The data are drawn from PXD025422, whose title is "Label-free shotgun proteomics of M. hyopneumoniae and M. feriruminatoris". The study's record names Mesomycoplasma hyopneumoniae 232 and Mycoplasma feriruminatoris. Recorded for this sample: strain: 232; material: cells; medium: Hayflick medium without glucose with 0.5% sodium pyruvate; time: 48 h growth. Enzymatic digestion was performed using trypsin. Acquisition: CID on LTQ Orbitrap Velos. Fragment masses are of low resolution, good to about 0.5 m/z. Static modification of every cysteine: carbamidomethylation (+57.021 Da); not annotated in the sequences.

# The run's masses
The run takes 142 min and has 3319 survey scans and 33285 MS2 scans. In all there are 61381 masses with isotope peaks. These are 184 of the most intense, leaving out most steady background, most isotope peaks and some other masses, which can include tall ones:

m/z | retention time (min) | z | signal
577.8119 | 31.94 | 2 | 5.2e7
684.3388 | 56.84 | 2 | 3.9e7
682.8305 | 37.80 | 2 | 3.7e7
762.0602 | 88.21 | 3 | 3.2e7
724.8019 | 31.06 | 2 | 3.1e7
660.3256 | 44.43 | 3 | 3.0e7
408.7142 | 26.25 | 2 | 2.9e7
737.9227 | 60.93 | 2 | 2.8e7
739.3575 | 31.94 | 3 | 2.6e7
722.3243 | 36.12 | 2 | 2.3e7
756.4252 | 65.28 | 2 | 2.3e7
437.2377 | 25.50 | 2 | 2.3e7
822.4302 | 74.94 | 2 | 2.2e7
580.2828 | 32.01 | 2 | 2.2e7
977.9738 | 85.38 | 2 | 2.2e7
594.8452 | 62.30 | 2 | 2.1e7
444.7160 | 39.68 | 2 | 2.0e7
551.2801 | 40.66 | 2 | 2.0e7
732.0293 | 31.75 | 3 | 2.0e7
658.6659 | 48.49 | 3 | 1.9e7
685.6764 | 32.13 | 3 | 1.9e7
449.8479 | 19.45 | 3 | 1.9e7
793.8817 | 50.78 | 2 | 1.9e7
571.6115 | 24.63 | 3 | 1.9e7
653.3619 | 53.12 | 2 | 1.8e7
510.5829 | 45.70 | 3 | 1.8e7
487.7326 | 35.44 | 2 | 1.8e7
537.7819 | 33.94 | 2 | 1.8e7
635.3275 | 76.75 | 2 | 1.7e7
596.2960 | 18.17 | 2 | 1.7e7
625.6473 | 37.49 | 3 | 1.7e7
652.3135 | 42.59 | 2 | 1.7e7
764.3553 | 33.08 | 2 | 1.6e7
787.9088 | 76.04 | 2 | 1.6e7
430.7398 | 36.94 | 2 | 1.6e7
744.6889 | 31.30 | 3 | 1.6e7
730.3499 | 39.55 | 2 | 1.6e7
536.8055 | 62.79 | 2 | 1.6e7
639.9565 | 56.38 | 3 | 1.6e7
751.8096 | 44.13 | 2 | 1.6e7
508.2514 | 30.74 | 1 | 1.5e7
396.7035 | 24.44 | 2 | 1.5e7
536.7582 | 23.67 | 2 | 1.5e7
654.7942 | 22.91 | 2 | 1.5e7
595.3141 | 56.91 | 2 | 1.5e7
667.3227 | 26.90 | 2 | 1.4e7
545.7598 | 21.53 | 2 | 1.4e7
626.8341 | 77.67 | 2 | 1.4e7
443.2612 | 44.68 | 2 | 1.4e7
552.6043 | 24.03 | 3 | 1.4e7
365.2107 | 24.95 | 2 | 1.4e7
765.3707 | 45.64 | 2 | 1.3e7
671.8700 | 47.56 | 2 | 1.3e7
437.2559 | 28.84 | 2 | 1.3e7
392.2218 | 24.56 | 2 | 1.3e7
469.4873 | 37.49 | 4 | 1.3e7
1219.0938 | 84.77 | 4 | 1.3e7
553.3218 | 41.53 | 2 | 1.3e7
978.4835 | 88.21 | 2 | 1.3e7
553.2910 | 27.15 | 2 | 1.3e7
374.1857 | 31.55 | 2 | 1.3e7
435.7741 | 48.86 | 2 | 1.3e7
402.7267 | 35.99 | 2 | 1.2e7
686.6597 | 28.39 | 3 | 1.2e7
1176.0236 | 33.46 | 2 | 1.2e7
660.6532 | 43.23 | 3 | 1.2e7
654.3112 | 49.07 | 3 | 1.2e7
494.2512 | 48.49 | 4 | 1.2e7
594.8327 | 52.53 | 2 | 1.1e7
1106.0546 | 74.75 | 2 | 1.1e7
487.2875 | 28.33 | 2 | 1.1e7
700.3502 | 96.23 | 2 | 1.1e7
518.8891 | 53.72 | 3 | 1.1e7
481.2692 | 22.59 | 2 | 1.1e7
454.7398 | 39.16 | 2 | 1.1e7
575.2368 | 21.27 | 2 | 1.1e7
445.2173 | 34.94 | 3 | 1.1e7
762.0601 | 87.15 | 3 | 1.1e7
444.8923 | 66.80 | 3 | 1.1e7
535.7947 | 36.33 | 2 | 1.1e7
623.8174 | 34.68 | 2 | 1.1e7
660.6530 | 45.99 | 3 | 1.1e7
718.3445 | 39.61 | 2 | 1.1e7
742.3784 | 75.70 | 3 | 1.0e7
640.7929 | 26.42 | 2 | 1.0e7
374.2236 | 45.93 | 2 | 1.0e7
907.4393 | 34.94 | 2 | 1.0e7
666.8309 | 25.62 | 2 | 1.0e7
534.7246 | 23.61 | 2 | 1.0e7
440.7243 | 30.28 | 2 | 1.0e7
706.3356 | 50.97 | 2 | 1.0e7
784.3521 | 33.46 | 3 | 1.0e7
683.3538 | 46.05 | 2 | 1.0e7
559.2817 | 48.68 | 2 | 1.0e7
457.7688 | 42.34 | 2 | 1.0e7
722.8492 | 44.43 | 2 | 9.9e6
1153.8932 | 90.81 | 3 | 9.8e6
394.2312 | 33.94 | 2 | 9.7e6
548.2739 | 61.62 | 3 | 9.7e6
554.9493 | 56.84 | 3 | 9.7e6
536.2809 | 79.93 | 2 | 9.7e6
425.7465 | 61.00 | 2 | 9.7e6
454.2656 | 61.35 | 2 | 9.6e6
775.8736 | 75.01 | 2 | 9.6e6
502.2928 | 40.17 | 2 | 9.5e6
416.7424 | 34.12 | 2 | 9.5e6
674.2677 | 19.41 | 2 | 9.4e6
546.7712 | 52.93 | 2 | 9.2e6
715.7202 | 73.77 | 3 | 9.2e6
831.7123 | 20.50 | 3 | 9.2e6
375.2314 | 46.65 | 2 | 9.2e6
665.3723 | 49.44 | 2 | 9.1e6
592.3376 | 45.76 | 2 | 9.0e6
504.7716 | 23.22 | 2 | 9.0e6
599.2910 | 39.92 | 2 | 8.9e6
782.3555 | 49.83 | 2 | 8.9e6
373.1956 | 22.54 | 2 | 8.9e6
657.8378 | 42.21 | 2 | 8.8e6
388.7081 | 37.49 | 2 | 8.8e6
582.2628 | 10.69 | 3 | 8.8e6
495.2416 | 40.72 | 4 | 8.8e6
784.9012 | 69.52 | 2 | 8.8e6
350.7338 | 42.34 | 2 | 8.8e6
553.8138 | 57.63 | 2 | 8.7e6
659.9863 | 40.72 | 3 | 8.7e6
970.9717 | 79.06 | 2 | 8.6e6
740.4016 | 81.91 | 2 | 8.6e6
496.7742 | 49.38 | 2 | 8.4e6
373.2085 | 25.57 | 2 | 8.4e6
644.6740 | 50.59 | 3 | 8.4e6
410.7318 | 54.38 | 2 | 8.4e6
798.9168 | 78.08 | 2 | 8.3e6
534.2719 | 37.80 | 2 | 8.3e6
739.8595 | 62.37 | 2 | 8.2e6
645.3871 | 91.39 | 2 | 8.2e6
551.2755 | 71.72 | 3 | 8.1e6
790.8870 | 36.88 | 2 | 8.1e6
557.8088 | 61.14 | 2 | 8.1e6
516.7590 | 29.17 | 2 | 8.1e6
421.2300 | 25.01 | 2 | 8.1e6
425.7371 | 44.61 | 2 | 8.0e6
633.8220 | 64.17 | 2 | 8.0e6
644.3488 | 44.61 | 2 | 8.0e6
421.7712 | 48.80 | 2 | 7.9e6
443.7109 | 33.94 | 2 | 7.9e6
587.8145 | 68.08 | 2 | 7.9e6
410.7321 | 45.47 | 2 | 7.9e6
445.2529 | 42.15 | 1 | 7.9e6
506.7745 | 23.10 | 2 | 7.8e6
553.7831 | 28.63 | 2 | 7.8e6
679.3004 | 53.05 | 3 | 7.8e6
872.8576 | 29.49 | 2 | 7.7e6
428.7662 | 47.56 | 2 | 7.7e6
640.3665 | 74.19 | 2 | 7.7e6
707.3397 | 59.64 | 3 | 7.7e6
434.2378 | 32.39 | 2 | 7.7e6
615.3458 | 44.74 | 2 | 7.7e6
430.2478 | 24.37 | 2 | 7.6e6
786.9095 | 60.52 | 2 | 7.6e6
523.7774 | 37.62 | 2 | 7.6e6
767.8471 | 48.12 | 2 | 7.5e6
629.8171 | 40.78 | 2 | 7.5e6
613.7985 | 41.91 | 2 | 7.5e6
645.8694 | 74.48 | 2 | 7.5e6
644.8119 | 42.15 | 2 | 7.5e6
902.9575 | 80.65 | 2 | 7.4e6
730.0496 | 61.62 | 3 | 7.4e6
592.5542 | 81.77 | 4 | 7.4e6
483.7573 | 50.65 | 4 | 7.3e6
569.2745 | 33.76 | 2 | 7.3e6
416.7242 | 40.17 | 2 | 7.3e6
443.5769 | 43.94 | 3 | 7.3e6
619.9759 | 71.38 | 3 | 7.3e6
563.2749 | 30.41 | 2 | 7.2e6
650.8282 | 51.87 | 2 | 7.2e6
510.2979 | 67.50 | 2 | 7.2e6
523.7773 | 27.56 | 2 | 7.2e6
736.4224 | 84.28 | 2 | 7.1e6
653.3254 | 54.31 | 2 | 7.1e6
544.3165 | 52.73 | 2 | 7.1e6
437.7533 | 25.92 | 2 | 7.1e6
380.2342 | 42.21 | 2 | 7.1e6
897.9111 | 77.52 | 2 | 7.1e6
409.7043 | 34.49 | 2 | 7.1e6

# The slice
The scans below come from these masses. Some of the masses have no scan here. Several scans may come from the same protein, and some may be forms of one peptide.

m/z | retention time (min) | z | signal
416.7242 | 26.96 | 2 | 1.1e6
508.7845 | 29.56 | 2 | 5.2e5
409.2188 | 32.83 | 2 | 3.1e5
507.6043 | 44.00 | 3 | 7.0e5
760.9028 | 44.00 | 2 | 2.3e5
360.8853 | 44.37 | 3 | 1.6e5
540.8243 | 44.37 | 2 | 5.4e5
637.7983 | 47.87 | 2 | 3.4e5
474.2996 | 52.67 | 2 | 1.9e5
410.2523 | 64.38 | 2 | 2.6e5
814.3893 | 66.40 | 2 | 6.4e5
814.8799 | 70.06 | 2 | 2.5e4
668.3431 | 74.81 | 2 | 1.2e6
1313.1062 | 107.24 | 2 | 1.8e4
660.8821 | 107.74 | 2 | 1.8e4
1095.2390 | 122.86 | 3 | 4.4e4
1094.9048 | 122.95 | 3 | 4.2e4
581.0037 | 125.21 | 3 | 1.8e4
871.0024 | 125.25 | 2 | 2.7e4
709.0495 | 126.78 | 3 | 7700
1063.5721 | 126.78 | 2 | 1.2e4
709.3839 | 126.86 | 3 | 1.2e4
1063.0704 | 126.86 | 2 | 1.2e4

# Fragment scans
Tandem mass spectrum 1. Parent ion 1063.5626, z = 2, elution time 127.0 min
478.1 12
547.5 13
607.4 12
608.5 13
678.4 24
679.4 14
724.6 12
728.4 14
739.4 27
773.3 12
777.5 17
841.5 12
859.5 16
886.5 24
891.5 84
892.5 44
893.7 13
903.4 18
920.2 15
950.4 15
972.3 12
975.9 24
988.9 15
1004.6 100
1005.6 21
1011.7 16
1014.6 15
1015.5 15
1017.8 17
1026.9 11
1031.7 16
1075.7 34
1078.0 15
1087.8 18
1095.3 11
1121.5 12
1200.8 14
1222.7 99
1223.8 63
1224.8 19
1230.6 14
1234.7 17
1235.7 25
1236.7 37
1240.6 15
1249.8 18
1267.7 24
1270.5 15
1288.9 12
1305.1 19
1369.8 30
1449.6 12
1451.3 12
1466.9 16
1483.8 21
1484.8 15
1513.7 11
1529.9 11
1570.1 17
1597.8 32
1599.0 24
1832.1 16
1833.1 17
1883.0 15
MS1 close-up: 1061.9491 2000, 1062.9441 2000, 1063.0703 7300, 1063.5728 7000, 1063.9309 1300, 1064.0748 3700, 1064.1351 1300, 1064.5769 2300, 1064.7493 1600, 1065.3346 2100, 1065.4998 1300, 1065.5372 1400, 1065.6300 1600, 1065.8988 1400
Ion assignments:
- y5, 607.4
- y6 +A, 678.4
- y7 +V, 777.5
- y8 +N, 891.5
- y9 +L, 1004.6
- y10 +A, 1075.7
- y11 +F, 1222.7
- y12 +F, 1369.8
- y13 +N, 1483.8
- y14 +N, 1597.8
- b8, 903.4
- b10 +FA, 1121.5
- b11 +L, 1234.7
- b7-NH3, 739.4
- b8-NH3, 886.5
- a7, 728.4
- y8 iso1, 892.5
- y9 iso1, 1005.6
- y11 iso1, 1223.8
- y13 iso1, 1484.8
Peptide: IIETANNFFALNVAEAIFK via the M+1 peak
Confidence: very likely, 85%
Could also be: nothing close

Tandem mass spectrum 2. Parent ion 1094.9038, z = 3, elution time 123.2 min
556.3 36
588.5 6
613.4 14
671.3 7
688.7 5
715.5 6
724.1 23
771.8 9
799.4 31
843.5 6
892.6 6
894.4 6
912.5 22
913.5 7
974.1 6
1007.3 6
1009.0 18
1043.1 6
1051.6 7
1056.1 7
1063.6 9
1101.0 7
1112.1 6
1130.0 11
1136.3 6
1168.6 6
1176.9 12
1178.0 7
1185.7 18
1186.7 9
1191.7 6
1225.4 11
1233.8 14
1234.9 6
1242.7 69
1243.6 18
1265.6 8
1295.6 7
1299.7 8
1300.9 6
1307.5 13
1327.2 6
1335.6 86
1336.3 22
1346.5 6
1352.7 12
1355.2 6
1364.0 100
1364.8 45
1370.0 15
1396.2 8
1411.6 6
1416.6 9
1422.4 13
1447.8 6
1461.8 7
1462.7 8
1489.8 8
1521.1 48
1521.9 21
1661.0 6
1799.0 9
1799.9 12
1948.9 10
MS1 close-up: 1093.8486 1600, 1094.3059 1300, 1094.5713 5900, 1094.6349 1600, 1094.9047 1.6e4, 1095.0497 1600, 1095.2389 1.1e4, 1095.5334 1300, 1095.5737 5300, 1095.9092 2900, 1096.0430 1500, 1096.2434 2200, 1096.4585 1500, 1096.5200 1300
Ion assignments:
- y6, 556.3
- y7 +G, 613.4
- y8 +W, 799.4
- y9 +I, 912.5
- y26^2, 1422.4
- y28^2 +PT, 1521.1
- b12, 1416.6
- b20^2, 1130.0
- b22^2 +II, 1242.7
- b23^2 +W, 1335.6
- b24^2 +G, 1364.0
- b27^2 +PPG, 1489.8
- y9-H2O, 894.4
- y13-NH3, 1352.7
- b22-H2O^2, 1233.8
- b24-H2O^2, 1355.2
- y22^2 or b21-H2O^2, 1176.9
Peptide: IQPTNFTQDYAHISAILQN[+0.9840]TIIWGPPGTGK
Confidence: likely, 65%
Could also be: IQPTNFTQDYAHISAILQ[+0.9840]NTIIWGPPGTGK (long shot, 20%)

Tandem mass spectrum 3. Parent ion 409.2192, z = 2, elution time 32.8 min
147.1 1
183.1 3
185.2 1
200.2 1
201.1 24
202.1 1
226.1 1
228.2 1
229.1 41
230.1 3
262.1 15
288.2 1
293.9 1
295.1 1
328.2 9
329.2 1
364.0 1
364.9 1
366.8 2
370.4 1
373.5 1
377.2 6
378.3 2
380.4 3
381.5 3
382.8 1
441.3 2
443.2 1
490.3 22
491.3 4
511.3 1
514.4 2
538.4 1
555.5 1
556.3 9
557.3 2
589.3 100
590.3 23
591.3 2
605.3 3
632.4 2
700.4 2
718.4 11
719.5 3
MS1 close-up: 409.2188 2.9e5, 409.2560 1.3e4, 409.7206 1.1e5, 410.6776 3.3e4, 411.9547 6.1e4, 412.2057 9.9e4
Ion assignments:
- y2 +DK, 262.1
- y3 +D, 377.2
- y4 +L, 490.3
- y5 +V, 589.3
- y6 +E, 718.4
- b2 +VE, 229.1
- b3 +V, 328.2
- b5 +LD, 556.3
- y6-H2O, 700.4
- a2, 201.1
- y3 iso1, 378.3
- y4 iso1, 491.3
- b5 iso1, 557.3
- y5 iso1, 590.3
- y6 iso1, 719.5
Peptide: VEVLDDK
Confidence: near certain, 99%
Could also be: nothing close

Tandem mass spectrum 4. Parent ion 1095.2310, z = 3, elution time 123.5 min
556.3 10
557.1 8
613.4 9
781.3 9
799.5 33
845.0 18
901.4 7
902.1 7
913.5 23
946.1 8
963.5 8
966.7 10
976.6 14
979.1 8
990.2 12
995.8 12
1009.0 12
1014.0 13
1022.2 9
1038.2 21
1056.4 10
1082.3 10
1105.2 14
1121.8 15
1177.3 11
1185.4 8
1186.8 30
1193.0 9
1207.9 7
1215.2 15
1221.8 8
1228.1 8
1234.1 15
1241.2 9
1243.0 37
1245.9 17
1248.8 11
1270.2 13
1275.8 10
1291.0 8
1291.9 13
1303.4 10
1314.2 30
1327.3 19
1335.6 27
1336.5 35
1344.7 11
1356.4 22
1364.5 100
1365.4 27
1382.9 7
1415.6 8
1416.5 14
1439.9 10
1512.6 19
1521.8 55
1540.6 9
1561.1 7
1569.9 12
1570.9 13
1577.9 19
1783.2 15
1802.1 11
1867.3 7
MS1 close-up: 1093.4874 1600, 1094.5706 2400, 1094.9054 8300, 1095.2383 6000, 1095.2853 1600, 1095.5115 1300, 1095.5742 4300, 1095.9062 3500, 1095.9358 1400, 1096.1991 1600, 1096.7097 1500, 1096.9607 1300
Ion assignments:
- y6, 556.3
- y7 +G, 613.4
- y8 +W, 799.5
- y20^2, 1038.2
- y22^2 +DY, 1177.3
- y23^2 +Q, 1241.2
- y24^2 +T, 1291.9
- y28^2, 1521.8
- b15^2, 845.0
- b16^2 +I, 901.4
- b18^2 +LQ, 1022.2
- b21^2 +N[+0.9840]TI, 1186.8
- b22^2 +I, 1243.0
- b23^2 +W, 1336.5
- b24^2 +G, 1364.5
- b28^2, 1540.6
- b8-H2O, 913.5
- b22-H2O^2, 1234.1
- b23-H2O^2, 1327.3
Peptide: IQPTN[+0.9840]FTQDYAHISAILQN[+0.9840]TIIWGPPGTGK
Confidence: toss-up, 50%
Could also be: IQPTN[+0.9840]FTQDYAHISAILQ[+0.9840]NTIIWGPPGTGK (long shot, 25%); IQPTNFTQ[+0.9840]DYAHISAILQN[+0.9840]TIIWGPPGTGK (long shot, 5%)

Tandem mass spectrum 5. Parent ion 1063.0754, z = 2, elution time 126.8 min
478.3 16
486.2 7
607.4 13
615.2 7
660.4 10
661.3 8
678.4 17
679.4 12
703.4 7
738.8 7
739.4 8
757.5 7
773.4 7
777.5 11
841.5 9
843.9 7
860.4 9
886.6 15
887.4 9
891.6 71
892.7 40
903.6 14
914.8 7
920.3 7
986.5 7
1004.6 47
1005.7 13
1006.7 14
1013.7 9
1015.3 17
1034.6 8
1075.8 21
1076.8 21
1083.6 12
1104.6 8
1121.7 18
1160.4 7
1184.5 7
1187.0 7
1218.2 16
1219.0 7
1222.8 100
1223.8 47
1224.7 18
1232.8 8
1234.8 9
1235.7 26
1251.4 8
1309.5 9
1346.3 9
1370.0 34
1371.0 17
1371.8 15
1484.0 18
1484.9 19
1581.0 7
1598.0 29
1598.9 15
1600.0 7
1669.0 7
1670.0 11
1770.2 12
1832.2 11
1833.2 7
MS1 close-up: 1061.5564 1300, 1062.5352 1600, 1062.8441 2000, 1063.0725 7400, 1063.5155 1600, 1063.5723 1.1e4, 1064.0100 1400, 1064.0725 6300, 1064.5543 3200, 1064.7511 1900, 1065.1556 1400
Ion assignments:
- y4, 478.3
- y5 +E, 607.4
- y6 +A, 678.4
- y7 +V, 777.5
- y8 +N, 891.6
- y9 +L, 1004.6
- y10 +A, 1075.8
- y11 +F, 1222.8
- y12 +F, 1370.0
- y13 +N, 1484.0
- y14 +N, 1598.0
- y15 +A, 1669.0
- y16 +T, 1770.2
- y18^2 +IE, 1006.7
- b8, 903.6
- b10 +FA, 1121.7
- b11 +L, 1234.8
- b17, 1832.2
- y6-H2O, 660.4
- y9-H2O, 986.5
- y14-NH3, 1581.0
- b7-NH3, 739.4
- b8-NH3, 886.6
- b10-NH3, 1104.6
- b8-NH3 iso1, 887.4
- y8 iso1, 892.7
- y9 iso1, 1005.7
- y11 iso1, 1223.8
- y12 iso1, 1371.0
- y13 iso1, 1484.9
- y14 iso1, 1598.9
- b17 iso1, 1833.2
Peptide: IIETANNFFALNVAEAIFK
Confidence: near certain, 99%
Could also be: nothing close

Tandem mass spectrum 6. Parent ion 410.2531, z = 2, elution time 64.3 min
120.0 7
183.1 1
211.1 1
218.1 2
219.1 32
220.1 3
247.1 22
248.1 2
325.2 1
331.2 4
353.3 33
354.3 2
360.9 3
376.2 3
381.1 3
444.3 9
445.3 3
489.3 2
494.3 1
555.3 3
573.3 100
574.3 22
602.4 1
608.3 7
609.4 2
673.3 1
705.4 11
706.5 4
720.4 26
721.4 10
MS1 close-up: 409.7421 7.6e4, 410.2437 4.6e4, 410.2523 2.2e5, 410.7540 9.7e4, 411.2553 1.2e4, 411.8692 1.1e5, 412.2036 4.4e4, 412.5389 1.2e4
Ion assignments:
- y2 +AK, 218.1
- y3 +L, 331.2
- y4 +I, 444.3
- y5 +E, 573.3
- y6 +F, 720.4
- y6^2, 360.9
- b2 +VF, 247.1
- b3 +E, 376.2
- b4 +I, 489.3
- b5 +L, 602.4
- y5-H2O, 555.3
- a2, 219.1
- immonium F, 120.0
- y4 iso1, 445.3
- y5 iso1, 574.3
- y6 iso1, 721.4
Peptide: VFEILAK
Confidence: near certain, 99%
Could also be: nothing close

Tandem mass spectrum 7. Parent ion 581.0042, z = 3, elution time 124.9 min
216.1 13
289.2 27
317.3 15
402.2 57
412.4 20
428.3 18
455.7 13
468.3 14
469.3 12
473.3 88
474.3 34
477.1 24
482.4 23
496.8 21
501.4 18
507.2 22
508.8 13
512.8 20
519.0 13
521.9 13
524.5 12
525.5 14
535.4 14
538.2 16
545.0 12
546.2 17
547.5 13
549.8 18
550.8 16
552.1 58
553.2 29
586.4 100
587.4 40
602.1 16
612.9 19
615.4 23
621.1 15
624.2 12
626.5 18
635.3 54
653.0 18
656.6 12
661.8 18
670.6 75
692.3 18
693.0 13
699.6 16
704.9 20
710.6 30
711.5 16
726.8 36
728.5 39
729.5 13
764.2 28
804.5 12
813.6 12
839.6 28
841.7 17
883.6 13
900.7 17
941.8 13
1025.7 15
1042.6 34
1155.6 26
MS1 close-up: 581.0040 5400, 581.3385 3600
Ion assignments:
- y2 +NR, 289.2
- y3 +L, 402.2
- y4 +A, 473.3
- y5 +I, 586.4
- y6 +I, 699.6
- y7 +N, 813.6
- y8 +S, 900.7
- y11^2 +NII, 621.1
- y12^2 +A, 656.6
- b2 +SQ, 216.1
- b3 +T, 317.3
- b5 +IA, 501.4
- b6 +N, 615.4
- b7 +I, 728.5
- b10 +ISN, 1042.6
- b10^2, 521.9
- b11 +I, 1155.6
- b12^2 +I, 635.3
- b13^2 +A, 670.6
- b14^2 +L, 726.8
- b10-H2O^2, 512.8
- y4 iso1, 474.3
- y5 iso1, 587.4
- b7 iso1, 729.5
Peptide: SQTIANIISNIIALNR
Confidence: near certain, 99%
Could also be: nothing close

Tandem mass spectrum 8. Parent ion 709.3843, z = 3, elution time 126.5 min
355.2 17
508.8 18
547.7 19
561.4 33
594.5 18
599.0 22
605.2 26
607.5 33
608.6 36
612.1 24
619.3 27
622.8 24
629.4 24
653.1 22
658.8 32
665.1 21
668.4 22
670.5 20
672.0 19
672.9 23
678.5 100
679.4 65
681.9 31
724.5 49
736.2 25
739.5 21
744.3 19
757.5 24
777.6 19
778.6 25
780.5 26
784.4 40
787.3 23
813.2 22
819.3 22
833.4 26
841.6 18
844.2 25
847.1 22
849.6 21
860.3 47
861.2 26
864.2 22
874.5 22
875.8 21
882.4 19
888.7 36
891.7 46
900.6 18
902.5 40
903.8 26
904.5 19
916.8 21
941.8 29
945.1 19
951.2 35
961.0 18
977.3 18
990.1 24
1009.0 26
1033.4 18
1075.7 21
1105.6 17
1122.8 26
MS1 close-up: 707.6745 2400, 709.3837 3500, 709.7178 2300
Ion assignments:
- y5, 607.5
- y6 +A, 678.5
- y7 +V, 777.6
- y8 +N, 891.7
- y10 +AL, 1075.7
- y11^2 +F, 612.1
- b8, 903.8
- b10^2 +FA, 561.4
- b13^2 +LNV, 724.5
- b16^2 +AEA, 860.3
- b17^2 +I, 916.8
- b18^2 +F, 990.1
- b7-NH3, 739.5
Peptide: IIETANNFFALNVAEAIFK via the M+1 peak
Confidence: very likely, 85%
Could also be: nothing close

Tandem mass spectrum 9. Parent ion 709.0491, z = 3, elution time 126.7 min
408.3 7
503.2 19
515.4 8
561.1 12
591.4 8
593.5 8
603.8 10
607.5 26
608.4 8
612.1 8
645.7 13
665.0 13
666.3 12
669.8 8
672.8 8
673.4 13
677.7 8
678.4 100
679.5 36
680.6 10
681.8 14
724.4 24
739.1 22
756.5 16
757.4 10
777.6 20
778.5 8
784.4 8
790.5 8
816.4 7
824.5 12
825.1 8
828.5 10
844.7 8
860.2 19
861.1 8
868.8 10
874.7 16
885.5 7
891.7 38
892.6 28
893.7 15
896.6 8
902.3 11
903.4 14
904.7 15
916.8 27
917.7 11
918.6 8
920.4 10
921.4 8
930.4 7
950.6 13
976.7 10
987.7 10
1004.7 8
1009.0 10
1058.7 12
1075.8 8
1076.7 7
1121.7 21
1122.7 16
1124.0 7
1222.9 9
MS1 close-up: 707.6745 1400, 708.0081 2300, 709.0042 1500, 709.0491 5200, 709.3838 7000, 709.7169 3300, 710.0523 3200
Same neutral mass as scan 5, in a different charge state and at about the same time. Recurring here: that scan's b10, y5, y6, y7, y8, y9, y10 and y11.
Ion assignments:
- y5, 607.5
- y6 +A, 678.4
- y7 +V, 777.6
- y8 +N, 891.7
- y9 +L, 1004.7
- y9^2, 503.2
- y10 +A, 1075.8
- y11 +F, 1222.9
- y11^2, 612.1
- b7, 756.5
- b10 +FFA, 1121.7
- b13^2 +LNV, 724.4
- b15^2 +AE, 824.5
- b16^2 +A, 860.2
- b17^2 +I, 916.8
- y10-NH3, 1058.7
- y5 iso1, 608.4
- y6 iso1, 679.5
- b7 iso1, 757.4
- y7 iso1, 778.5
- b10 iso1, 1122.7
Peptide: IIETANNFFALNVAEAIFK
Confidence: near certain, 99%
Could also be: nothing close

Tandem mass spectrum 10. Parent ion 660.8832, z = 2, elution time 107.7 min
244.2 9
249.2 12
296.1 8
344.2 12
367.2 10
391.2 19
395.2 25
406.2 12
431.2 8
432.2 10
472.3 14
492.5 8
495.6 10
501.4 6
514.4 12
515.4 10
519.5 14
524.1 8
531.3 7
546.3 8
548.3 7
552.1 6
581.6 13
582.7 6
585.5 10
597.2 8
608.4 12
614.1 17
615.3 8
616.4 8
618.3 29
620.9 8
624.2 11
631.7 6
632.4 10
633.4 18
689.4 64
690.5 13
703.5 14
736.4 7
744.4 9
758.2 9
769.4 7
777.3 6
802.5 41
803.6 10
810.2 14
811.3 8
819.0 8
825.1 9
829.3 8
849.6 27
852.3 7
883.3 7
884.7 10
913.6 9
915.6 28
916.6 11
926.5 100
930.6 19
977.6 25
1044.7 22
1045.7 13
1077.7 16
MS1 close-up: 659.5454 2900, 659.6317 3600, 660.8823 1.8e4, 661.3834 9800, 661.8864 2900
Ion assignments:
- y2 +PK, 244.2
- y3 +F, 391.2
- y5 +NI, 618.3
- y6 +A, 689.4
- y7 +L, 802.5
- y8 +L, 915.6
- y9 +E, 1044.7
- b3 +YLE, 406.2
- b4 +L, 519.5
- b5 +L, 632.4
- b6 +A, 703.5
- b8 +NI, 930.6
- b9 +F, 1077.7
- b4-H2O, 501.4
- b8-NH3, 913.6
- a2, 249.2
- y6 iso1, 690.5
- y7 iso1, 803.6
- y8 iso1, 916.6
- y9 iso1, 1045.7
Peptide: YLELLANIFPK
Confidence: near certain, 99%
Could also be: nothing close

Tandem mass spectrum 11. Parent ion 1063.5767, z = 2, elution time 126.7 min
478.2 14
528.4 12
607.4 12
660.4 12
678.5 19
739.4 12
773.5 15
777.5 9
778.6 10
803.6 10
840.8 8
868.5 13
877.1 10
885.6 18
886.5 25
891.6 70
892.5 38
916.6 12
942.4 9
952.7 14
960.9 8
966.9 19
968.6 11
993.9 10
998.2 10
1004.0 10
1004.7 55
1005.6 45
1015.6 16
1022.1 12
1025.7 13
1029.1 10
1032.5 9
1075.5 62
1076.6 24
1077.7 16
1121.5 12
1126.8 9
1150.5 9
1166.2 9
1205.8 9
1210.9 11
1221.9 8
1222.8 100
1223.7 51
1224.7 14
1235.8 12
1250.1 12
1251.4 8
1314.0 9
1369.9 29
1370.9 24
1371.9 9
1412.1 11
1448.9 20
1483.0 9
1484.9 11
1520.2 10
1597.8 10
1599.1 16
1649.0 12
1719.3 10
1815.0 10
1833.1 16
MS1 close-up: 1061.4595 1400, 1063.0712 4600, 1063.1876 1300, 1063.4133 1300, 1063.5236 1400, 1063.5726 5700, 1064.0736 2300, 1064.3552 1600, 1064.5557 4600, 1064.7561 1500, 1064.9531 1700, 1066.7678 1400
Relative to scan 5, the neutral mass is about 1.00 Da heavier. Recurring here: scan 5's b10, y4, y5, y6 and y7.
Ion assignments:
- y4, 478.2
- y5 +E, 607.4
- y6 +A, 678.5
- y7 +V, 777.5
- y9 +LN[+0.9840], 1005.6
- y11 +FA, 1223.7
- y13 +NF, 1484.9
- y14 +N, 1599.1
- b5, 528.4
- b10, 1121.5
- b13 +LN[+0.9840]V, 1448.9
- b15 +AE, 1649.0
- b17 +AI, 1833.1
- y6-H2O, 660.4
- y11-H2O, 1205.8
- b7-NH3, 739.4
- b8-H2O, 885.6
- b8-NH3, 886.5
- b9-H2O, 1032.5
- b17-H2O, 1815.0
- y11 iso1, 1224.7
Peptide: IIETANNFFALN[+0.9840]VAEAIFK
Confidence: likely, 65%
Could also be: IIETANNFFALNVAEAIFK via the M+1 peak (long shot, 25%)

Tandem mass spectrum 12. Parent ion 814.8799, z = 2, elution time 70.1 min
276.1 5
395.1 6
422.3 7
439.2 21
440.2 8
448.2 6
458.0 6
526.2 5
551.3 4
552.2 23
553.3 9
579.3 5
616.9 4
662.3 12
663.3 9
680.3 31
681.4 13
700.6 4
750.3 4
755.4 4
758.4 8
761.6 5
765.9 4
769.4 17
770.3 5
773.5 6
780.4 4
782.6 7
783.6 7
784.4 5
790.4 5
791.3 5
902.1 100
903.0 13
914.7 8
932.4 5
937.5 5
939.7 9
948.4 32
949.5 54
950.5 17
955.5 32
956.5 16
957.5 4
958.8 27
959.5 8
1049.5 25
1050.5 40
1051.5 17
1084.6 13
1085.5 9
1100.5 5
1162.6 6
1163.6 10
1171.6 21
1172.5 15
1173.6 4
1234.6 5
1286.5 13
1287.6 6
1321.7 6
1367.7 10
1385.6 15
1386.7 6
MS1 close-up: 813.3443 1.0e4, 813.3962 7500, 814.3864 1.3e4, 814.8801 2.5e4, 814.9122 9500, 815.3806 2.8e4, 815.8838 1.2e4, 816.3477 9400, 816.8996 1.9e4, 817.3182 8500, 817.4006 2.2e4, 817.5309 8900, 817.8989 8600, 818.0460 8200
Ion assignments:
- y2 +TR, 276.1
- y3 +Y, 439.2
- y4 +L, 552.2
- y5 +Q, 680.3
- y7 +FQ, 955.5
- y8 +E, 1084.6
- y9 +S, 1171.6
- y10 +D, 1286.5
- y12^2 +N[+0.9840]N, 758.4
- b8, 949.5
- y3-NH3, 422.3
- y5-H2O, 662.3
- y6-H2O, 790.4
- y6-NH3, 791.3
- y7-H2O, 937.5
- b8-NH3, 932.4
- a9, 1049.5
- y4 iso1, 553.3
- y5 iso1, 681.4
- b8 iso1, 950.5
- y7 iso1, 956.5
- y8 iso1, 1085.5
- y9 iso1, 1172.5
- y10 iso1, 1287.6
Peptide: LN[+0.9840]NDSEFQQLYTR
Confidence: likely, 70%
Could also be: LNN[+0.9840]DSEFQQLYTR (long shot, 25%)

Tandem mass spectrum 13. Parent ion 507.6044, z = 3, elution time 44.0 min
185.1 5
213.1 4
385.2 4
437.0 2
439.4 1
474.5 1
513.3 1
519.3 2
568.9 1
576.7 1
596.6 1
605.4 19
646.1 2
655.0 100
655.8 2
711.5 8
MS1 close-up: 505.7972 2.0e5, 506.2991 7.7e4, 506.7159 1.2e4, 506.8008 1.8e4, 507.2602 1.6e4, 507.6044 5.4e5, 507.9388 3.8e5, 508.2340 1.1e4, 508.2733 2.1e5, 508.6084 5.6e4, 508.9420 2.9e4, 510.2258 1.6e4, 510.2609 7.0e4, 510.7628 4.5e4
Ion assignments:
- y3 +PIR, 385.2
- y10^2, 605.4
- y11^2 +V, 655.0
- y11^3, 437.0
- y12^2 +L, 711.5
- b2 +VL, 213.1
- y11-H2O^2, 646.1
Peptide: VLVGDHQQMQPIR
Confidence: near certain, 99%
Could also be: nothing close

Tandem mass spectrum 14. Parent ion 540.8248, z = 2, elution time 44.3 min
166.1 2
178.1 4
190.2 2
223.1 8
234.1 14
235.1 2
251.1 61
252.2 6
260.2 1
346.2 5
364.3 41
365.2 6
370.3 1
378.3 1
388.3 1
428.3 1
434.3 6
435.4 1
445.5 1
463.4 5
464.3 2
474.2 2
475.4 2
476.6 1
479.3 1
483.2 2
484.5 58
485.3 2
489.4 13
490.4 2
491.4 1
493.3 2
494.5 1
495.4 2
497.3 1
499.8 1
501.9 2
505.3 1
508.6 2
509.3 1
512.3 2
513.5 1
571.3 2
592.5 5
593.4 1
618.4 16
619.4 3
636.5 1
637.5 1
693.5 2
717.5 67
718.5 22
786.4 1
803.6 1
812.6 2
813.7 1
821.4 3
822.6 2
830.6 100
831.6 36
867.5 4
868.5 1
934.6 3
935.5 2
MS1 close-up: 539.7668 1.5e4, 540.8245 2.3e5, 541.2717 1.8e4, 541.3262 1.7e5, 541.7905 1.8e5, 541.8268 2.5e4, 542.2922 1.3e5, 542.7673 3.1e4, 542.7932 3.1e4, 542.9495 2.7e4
Ion assignments:
- y4, 489.4
- y5 +E, 618.4
- y6 +V, 717.5
- y7 +I, 830.6
- y8^2 +H, 484.5
- b2 +LH, 251.1
- b3 +I, 364.3
- b4 +V, 463.4
- b5 +E, 592.5
- b7 +TQ, 821.4
- b8 +L, 934.6
- y7-H2O, 812.6
- y8-H2O^2, 475.4
- b2-NH3, 234.1
- b3-H2O, 346.2
- a2, 223.1
- b3 iso1, 365.2
- b4 iso1, 464.3
- y4 iso1, 490.4
- b5 iso1, 593.4
- y5 iso1, 619.4
- y6 iso1, 718.5
- y7-H2O iso1, 813.7
- b7 iso1, 822.6
- y7 iso1, 831.6
- b8 iso1, 935.5
Peptide: LHIVETQLK
Confidence: near certain, 99%
Could also be: nothing close

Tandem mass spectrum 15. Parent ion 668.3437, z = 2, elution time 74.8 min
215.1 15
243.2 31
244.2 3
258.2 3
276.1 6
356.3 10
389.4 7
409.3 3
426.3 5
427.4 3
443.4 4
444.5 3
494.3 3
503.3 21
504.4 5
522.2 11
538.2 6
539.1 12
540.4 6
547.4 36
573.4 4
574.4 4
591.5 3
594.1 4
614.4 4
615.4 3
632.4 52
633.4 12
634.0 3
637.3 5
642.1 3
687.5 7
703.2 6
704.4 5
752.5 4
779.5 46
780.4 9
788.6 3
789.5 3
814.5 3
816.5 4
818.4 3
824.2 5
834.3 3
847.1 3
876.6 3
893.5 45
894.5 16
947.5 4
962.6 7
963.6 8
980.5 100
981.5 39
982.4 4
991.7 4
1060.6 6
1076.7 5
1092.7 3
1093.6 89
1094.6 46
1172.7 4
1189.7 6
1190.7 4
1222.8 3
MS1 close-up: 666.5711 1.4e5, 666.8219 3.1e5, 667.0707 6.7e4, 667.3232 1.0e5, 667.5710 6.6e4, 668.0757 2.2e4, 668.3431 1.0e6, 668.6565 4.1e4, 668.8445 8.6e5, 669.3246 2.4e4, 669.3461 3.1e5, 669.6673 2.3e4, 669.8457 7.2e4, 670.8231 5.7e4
Ion assignments:
- y2 +EK, 276.1
- y3 +L, 389.4
- y4 +N, 503.3
- y5 +E, 632.4
- y6 +F, 779.5
- y7 +N, 893.5
- y8 +S, 980.5
- y9 +I, 1093.6
- y9^2, 547.4
- y10 +E, 1222.8
- b2 +LE, 243.2
- b3 +I, 356.3
- b4 +S, 443.4
- b6 +NF, 704.4
- b8 +EN, 947.5
- b9 +L, 1060.6
- b10 +E, 1189.7
- y2-H2O, 258.2
- y5-H2O, 614.4
- y8-H2O, 962.6
- y8-NH3, 963.6
- y9-NH3, 1076.7
- b6-NH3, 687.5
- b7-NH3, 816.5
- b10-NH3, 1172.7
- a2, 215.1
- y4 iso1, 504.4
- y5 iso1, 633.4
- y6 iso1, 780.4
- y7 iso1, 894.5
- y8 iso1, 981.5
- y9 iso1, 1094.6
- b10 iso1, 1190.7
Peptide: LEISNFENLEK
Confidence: near certain, 99%
Could also be: nothing close

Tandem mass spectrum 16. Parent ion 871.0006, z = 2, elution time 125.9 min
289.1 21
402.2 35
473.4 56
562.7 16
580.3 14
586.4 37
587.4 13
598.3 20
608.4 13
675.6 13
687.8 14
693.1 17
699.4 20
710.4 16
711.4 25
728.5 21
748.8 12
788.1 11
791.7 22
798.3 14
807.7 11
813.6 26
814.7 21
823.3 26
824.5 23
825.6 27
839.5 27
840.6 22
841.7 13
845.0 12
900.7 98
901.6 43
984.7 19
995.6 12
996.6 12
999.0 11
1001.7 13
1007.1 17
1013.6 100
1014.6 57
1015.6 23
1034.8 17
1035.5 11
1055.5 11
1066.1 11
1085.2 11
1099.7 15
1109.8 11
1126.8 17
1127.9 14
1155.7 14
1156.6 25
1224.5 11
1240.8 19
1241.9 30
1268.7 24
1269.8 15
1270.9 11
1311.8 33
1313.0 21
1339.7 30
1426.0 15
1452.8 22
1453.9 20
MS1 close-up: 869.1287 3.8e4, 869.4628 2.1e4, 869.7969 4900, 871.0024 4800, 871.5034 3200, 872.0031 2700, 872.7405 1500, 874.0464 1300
The same neutral mass as scan 7, in a different charge state. Recurring here: that scan's b7, b11, y3, y4, y5, y6, y7 and y8.
Ion assignments:
- y3 +LNR, 402.2
- y4 +A, 473.4
- y5 +I, 586.4
- y6 +I, 699.4
- y7 +N, 813.6
- y8 +S, 900.7
- y9 +I, 1013.6
- y10 +I, 1126.8
- y11 +N, 1240.8
- y12 +A, 1311.8
- b7, 728.5
- b11, 1155.7
- b12 +I, 1268.7
- b13 +A, 1339.7
- b14 +L, 1452.8
- y9-H2O, 995.6
- b6-NH3, 598.3
- b7-H2O, 710.4
- b7-NH3, 711.4
- y2 or a3, 289.1
- y8 iso1, 901.6
- y9 iso1, 1014.6
- y10 iso1, 1127.9
- b12 iso1, 1269.8
- y12 iso1, 1313.0
- b14 iso1, 1453.9
Peptide: SQTIANIISNIIALNR
Confidence: near certain, 99%
Could also be: nothing close

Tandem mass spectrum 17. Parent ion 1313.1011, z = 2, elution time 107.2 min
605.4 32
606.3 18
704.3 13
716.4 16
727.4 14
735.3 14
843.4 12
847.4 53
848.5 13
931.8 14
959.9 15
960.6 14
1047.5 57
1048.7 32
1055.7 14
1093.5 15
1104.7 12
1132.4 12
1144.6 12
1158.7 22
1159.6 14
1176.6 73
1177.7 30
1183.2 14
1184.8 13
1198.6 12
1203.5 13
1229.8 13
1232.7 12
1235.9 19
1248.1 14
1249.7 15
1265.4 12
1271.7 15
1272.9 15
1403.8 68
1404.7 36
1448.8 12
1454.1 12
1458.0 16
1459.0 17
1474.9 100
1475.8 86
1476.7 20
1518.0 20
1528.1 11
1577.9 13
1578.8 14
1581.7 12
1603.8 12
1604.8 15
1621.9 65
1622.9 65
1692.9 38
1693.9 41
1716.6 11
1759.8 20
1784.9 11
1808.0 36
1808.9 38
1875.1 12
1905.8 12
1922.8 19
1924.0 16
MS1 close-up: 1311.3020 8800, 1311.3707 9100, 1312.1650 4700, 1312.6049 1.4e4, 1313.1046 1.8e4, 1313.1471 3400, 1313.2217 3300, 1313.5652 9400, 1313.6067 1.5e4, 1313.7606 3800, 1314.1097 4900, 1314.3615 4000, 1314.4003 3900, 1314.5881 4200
Ion assignments:
- y5, 605.4
- y7 +LE, 847.4
- y8 +I, 960.6
- y9 +S, 1047.5
- y10 +E, 1176.6
- y12 +NI, 1403.8
- y13 +A, 1474.9
- y14 +F, 1621.9
- y15 +A, 1692.9
- y16 +D, 1808.0
- y17 +D, 1922.8
- b13, 1448.8
- b14 +E, 1577.9
- y6-H2O, 716.4
- y10-H2O, 1158.7
- y11-H2O, 1271.7
- y14-H2O, 1603.8
- y14-NH3, 1604.8
- y17-NH3, 1905.8
- b10-H2O, 1132.4
- b11-H2O, 1203.5
- b16-H2O, 1759.8
- y7 iso1, 848.5
- y9 iso1, 1048.7
- y10-H2O iso1, 1159.6
- y10 iso1, 1177.7
- y12 iso1, 1404.7
- y13 iso1, 1475.8
- b14 iso1, 1578.8
- y14 iso1, 1622.9
- y15 iso1, 1693.9
- y16 iso1, 1808.9
Peptide: INEESEDDAFANIESILEYAHSK via the M+1 peak
Confidence: near certain, 98%
Could also be: nothing close

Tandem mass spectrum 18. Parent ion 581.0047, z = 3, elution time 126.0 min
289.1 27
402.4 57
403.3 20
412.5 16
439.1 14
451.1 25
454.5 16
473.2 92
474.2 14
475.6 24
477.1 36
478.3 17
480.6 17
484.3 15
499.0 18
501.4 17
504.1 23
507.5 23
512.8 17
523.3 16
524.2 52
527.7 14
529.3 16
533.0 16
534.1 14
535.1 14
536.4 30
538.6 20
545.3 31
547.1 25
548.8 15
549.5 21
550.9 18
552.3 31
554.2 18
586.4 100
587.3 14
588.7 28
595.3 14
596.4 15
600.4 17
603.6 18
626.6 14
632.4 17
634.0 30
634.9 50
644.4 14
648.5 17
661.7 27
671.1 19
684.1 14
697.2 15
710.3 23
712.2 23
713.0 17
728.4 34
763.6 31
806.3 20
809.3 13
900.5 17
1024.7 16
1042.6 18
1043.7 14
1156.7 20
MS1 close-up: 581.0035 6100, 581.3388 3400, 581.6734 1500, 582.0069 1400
Same precursor as scan 7. The peaks in common include that scan's b7, b10, b12^2, y2, y3, y4, y5 and y8.
Ion assignments:
- y2 +NR, 289.1
- y3 +L, 402.4
- y4 +A, 473.2
- y5 +I, 586.4
- y8 +SNI, 900.5
- y8^2, 451.1
- y9^2 +I, 507.5
- y14^2, 763.6
- b7, 728.4
- b10 +ISN, 1042.6
- b12^2 +II, 634.9
- b5-NH3, 484.3
- b7-H2O, 710.3
- b10-H2O^2, 512.8
- y3 iso1, 403.3
- y4 iso1, 474.2
- y5 iso1, 587.3
- b10 iso1, 1043.7
Peptide: SQTIANIISNIIALNR
Confidence: near certain, 99%
Could also be: nothing close

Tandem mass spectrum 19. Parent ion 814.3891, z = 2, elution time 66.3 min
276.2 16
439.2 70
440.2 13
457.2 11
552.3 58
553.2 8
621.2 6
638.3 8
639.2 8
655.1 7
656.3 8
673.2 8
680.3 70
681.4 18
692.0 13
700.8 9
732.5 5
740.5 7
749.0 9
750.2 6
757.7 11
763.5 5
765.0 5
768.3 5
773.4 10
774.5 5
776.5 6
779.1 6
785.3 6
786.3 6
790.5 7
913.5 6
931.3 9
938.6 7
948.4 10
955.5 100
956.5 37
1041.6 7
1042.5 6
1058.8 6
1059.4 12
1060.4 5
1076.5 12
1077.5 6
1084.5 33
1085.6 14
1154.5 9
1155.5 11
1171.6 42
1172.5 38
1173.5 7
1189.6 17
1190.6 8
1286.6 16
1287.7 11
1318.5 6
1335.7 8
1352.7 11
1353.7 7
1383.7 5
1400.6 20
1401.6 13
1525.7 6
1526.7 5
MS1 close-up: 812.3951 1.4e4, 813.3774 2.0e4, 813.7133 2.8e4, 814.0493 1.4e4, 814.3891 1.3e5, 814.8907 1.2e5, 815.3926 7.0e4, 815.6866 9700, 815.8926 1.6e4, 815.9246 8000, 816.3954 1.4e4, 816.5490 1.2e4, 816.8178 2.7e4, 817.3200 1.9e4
Ion assignments:
- y2 +TR, 276.2
- y3 +Y, 439.2
- y4 +L, 552.3
- y5 +Q, 680.3
- y7 +FQ, 955.5
- y8 +E, 1084.5
- y9 +S, 1171.6
- y10 +D, 1286.6
- y11 +N, 1400.6
- y11^2, 700.8
- y12^2 +N, 757.7
- b4, 457.2
- b6 +SE, 673.2
- b8 +FQ, 948.4
- b9 +Q, 1076.5
- b10 +L, 1189.6
- b11 +Y, 1352.7
- y6-H2O, 790.5
- y7-NH3, 938.6
- y9-NH3, 1154.5
- y11-NH3, 1383.7
- y11-H2O^2, 692.0
- y12-H2O^2, 749.0
- b6-NH3, 656.3
- b8-NH3, 931.3
- b9-NH3, 1059.4
- y4 iso1, 553.2
- y5 iso1, 681.4
- y7 iso1, 956.5
- b9-NH3 iso1, 1060.4
- b9 iso1, 1077.5
- y8 iso1, 1085.6
- y9 iso1, 1172.5
- b10 iso1, 1190.6
- y10 iso1, 1287.7
- b11 iso1, 1353.7
- y11 iso1, 1401.6
Peptide: LNNDSEFQQLYTR
Confidence: near certain, 99%
Could also be: nothing close

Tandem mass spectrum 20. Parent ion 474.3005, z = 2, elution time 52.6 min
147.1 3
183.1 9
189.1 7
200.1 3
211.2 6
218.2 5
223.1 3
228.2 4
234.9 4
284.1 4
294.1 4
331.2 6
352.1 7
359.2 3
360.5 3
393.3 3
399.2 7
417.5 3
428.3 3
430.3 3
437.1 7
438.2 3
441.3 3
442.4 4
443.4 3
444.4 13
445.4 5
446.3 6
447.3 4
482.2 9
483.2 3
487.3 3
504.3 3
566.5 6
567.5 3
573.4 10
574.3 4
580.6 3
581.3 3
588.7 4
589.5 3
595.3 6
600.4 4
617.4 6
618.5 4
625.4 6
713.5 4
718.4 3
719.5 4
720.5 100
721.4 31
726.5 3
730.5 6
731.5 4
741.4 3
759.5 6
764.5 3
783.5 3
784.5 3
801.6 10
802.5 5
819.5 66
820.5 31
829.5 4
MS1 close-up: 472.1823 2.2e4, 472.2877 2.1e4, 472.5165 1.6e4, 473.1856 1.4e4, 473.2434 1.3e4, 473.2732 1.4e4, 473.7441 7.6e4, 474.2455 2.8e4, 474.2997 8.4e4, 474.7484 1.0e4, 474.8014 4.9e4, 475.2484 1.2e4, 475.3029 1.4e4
Relative to scan 6, the neutral mass is about 128.09 Da heavier. The peaks in common include that scan's y2, y3, y4, y5 and y6. Moved by the same mass: scan 6's b3 to 504.3 (b4 here), b4 to 617.4 (b5 here), b5 to 730.5 (b6 here).
Ion assignments:
- y1 +K, 147.1
- y2 +A, 218.2
- y3 +L, 331.2
- y4 +I, 444.4
- y5 +E, 573.4
- y6 +F, 720.5
- y7 +V, 819.5
- b2 +KV, 228.2
- b4 +FE, 504.3
- b5 +I, 617.4
- b6 +L, 730.5
- b7 +A, 801.6
- b2-NH3, 211.2
- b4-NH3, 487.3
- b5-NH3, 600.4
- b6-NH3, 713.5
- b7-H2O, 783.5
- b7-NH3, 784.5
- y4 iso1, 445.4
- y5 iso1, 574.3
- y6 iso1, 721.4
- y7 iso1, 820.5
Peptide: KVFEILAK
Confidence: near certain, 99%
Could also be: nothing close

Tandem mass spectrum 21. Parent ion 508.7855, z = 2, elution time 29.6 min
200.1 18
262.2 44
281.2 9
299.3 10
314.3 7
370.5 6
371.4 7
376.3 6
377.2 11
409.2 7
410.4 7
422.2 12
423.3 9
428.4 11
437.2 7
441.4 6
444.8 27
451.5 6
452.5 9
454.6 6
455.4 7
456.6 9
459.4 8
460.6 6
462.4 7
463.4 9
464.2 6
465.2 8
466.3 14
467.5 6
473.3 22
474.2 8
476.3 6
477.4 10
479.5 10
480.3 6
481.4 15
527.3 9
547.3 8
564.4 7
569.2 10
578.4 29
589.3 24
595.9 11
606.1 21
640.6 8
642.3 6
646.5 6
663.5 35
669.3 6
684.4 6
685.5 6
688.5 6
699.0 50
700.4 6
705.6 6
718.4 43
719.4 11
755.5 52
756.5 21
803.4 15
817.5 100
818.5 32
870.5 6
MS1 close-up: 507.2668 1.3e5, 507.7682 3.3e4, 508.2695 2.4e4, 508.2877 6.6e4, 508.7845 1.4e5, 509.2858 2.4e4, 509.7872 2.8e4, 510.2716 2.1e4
Compared with scan 3, the neutral mass is about 199.13 Da heavier. Shared peaks include that scan's y2, y3, y5 and y6. Moved by the same mass: that scan's b2 to 428.4 (b4 here), b3 to 527.3 (b5 here), b5 to 755.5 (b7 here).
Ion assignments:
- y2 +DK, 262.2
- y3 +D, 377.2
- y5 +VL, 589.3
- y6 +E, 718.4
- y7 +V, 817.5
- b2 +AK, 200.1
- b3 +V, 299.3
- b4 +E, 428.4
- b5 +V, 527.3
- b6 +L, 640.6
- b7 +D, 755.5
- b8 +D, 870.5
- y6-H2O, 700.4
- b3-H2O, 281.2
- b4-H2O, 410.4
- y4-NH3 or y8^2, 473.3
- y6 iso1, 719.4
- b7 iso1, 756.5
- y7 iso1, 818.5
Peptide: AKVEVLDDK
Confidence: near certain, 99%
Could also be: nothing close

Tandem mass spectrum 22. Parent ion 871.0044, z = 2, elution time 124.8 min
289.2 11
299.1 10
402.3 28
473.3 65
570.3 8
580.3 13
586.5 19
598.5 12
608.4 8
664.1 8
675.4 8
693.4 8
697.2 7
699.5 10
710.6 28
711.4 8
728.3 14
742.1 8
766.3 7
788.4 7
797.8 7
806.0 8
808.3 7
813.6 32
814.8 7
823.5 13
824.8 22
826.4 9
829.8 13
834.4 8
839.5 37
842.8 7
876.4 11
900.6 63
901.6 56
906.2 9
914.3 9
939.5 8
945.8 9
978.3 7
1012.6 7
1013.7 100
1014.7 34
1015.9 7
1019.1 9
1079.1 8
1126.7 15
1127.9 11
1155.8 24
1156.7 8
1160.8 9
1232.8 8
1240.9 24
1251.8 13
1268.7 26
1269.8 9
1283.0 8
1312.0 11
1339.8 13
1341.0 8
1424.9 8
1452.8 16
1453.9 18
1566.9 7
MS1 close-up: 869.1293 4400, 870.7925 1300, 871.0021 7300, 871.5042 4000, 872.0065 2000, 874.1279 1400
Same neutral mass as scan 18, at another charge. Recurring here: scan 18's y3, y4, y5 and y8.
Ion assignments:
- y3 +LNR, 402.3
- y4 +A, 473.3
- y5 +I, 586.5
- y6 +I, 699.5
- y7 +N, 813.6
- y8 +S, 900.6
- y9 +I, 1013.7
- y10 +I, 1126.7
- y11 +N, 1240.9
- y12 +A, 1312.0
- y13 +I, 1424.9
- b11, 1155.8
- b12 +I, 1268.7
- b13 +A, 1339.8
- b14 +L, 1452.8
- b15 +N, 1566.9
- b3-H2O, 299.1
- b6-NH3, 598.5
- b8-H2O, 823.5
- b12-NH3, 1251.8
- y2 or a3, 289.2
- y9 iso1, 1014.7
- y10 iso1, 1127.9
- b11 iso1, 1156.7
- b12 iso1, 1269.8
- b13 iso1, 1341.0
- b14 iso1, 1453.9
Peptide: SQTIANIISNIIALNR
Confidence: near certain, 99%
Could also be: nothing close

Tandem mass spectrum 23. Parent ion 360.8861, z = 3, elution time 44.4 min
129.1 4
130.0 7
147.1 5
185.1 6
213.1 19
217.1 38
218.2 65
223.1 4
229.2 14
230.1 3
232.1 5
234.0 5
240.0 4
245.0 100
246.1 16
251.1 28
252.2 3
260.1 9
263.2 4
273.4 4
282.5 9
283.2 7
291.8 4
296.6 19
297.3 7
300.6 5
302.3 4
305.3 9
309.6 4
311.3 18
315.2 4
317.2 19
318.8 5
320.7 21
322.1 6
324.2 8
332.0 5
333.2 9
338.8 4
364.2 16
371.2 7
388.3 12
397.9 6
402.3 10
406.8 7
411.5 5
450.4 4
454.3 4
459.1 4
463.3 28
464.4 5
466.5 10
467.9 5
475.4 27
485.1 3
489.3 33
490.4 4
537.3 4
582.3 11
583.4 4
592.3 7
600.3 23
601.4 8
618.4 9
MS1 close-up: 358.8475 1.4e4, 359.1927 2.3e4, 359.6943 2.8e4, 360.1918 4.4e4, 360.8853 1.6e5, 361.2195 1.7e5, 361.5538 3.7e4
The same neutral mass as scan 14, in a different charge state and at about the same time. The peaks in common include that scan's b2, b3, b4, b5, y4 and y5.
Ion assignments:
- y1 +K, 147.1
- y2 +L, 260.1
- y3 +Q, 388.3
- y4 +T, 489.3
- y4^2, 245.0
- y5 +E, 618.4
- y5^2, 309.6
- b2 +LH, 251.1
- b3 +I, 364.2
- b4 +V, 463.3
- b4^2, 232.1
- b5 +E, 592.3
- b5^2, 296.6
- y1-H2O, 129.1
- y3-NH3, 371.2
- y5-H2O, 600.3
- y8-H2O^2, 475.4
- b7-H2O^2, 402.3
- b4 iso1, 464.4
- y4 iso1, 490.4
- y5-H2O iso1, 601.4
Peptide: LHIVETQLK
Confidence: near certain, 99%
Could also be: nothing close

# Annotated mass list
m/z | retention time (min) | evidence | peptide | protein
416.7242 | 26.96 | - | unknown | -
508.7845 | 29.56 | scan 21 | AKVEVLDDK | mhp611
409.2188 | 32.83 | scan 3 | VEVLDDK | mhp611
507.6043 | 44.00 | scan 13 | VLVGDHQQMQPIR | mhp611
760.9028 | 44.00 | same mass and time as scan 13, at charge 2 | VLVGDHQQMQPIR | mhp611
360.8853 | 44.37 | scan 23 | LHIVETQLK | mhp611
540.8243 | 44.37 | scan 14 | LHIVETQLK | mhp611
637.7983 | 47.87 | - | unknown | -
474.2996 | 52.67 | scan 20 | KVFEILAK | mhp611
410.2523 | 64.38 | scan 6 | VFEILAK | mhp611
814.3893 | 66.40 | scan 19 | LNNDSEFQQLYTR | mhp611
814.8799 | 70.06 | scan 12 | LN[+0.9840]NDSEFQQLYTR (site uncertain) | mhp611
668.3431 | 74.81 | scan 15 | LEISNFENLEK | mhp611
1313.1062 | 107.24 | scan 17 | INEESEDDAFANIESILEYAHSK via the M+1 peak | mhp611
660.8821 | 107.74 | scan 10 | YLELLANIFPK | mhp611
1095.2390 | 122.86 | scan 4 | IQPTN[+0.9840]FTQDYAHISAILQN[+0.9840]TIIWGPPGTGK (only a guess) | mhp611, if the peptide is right
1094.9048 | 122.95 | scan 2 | IQPTNFTQDYAHISAILQN[+0.9840]TIIWGPPGTGK (site uncertain) | mhp611
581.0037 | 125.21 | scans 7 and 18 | SQTIANIISNIIALNR | mhp611
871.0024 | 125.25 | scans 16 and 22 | SQTIANIISNIIALNR | mhp611
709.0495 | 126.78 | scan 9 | IIETANNFFALNVAEAIFK | mhp611
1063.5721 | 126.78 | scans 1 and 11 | IIETANNFFALNVAEAIFK via the M+1 peak | mhp611
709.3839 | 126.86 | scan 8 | IIETANNFFALNVAEAIFK via the M+1 peak | mhp611
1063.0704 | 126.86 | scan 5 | IIETANNFFALNVAEAIFK | mhp611

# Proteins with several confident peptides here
- Scans 1, 2, 3, 5, 6, 7, 8, 9, 10, 11, 12, 13, 14, 15, 16, 17, 18, 19, 20, 21, 22 and 23: 13 peptides of ABC transporter ATP binding protein (mhp611, Q5ZZU6, Mesomycoplasma hyopneumoniae). These scans cover residues 329-374, 447-457, 470-488, 509-517, 562-572, 580-588, 597-617, 691-703 and 709-731 of its 1066 residues. Scan 4 may belong here too.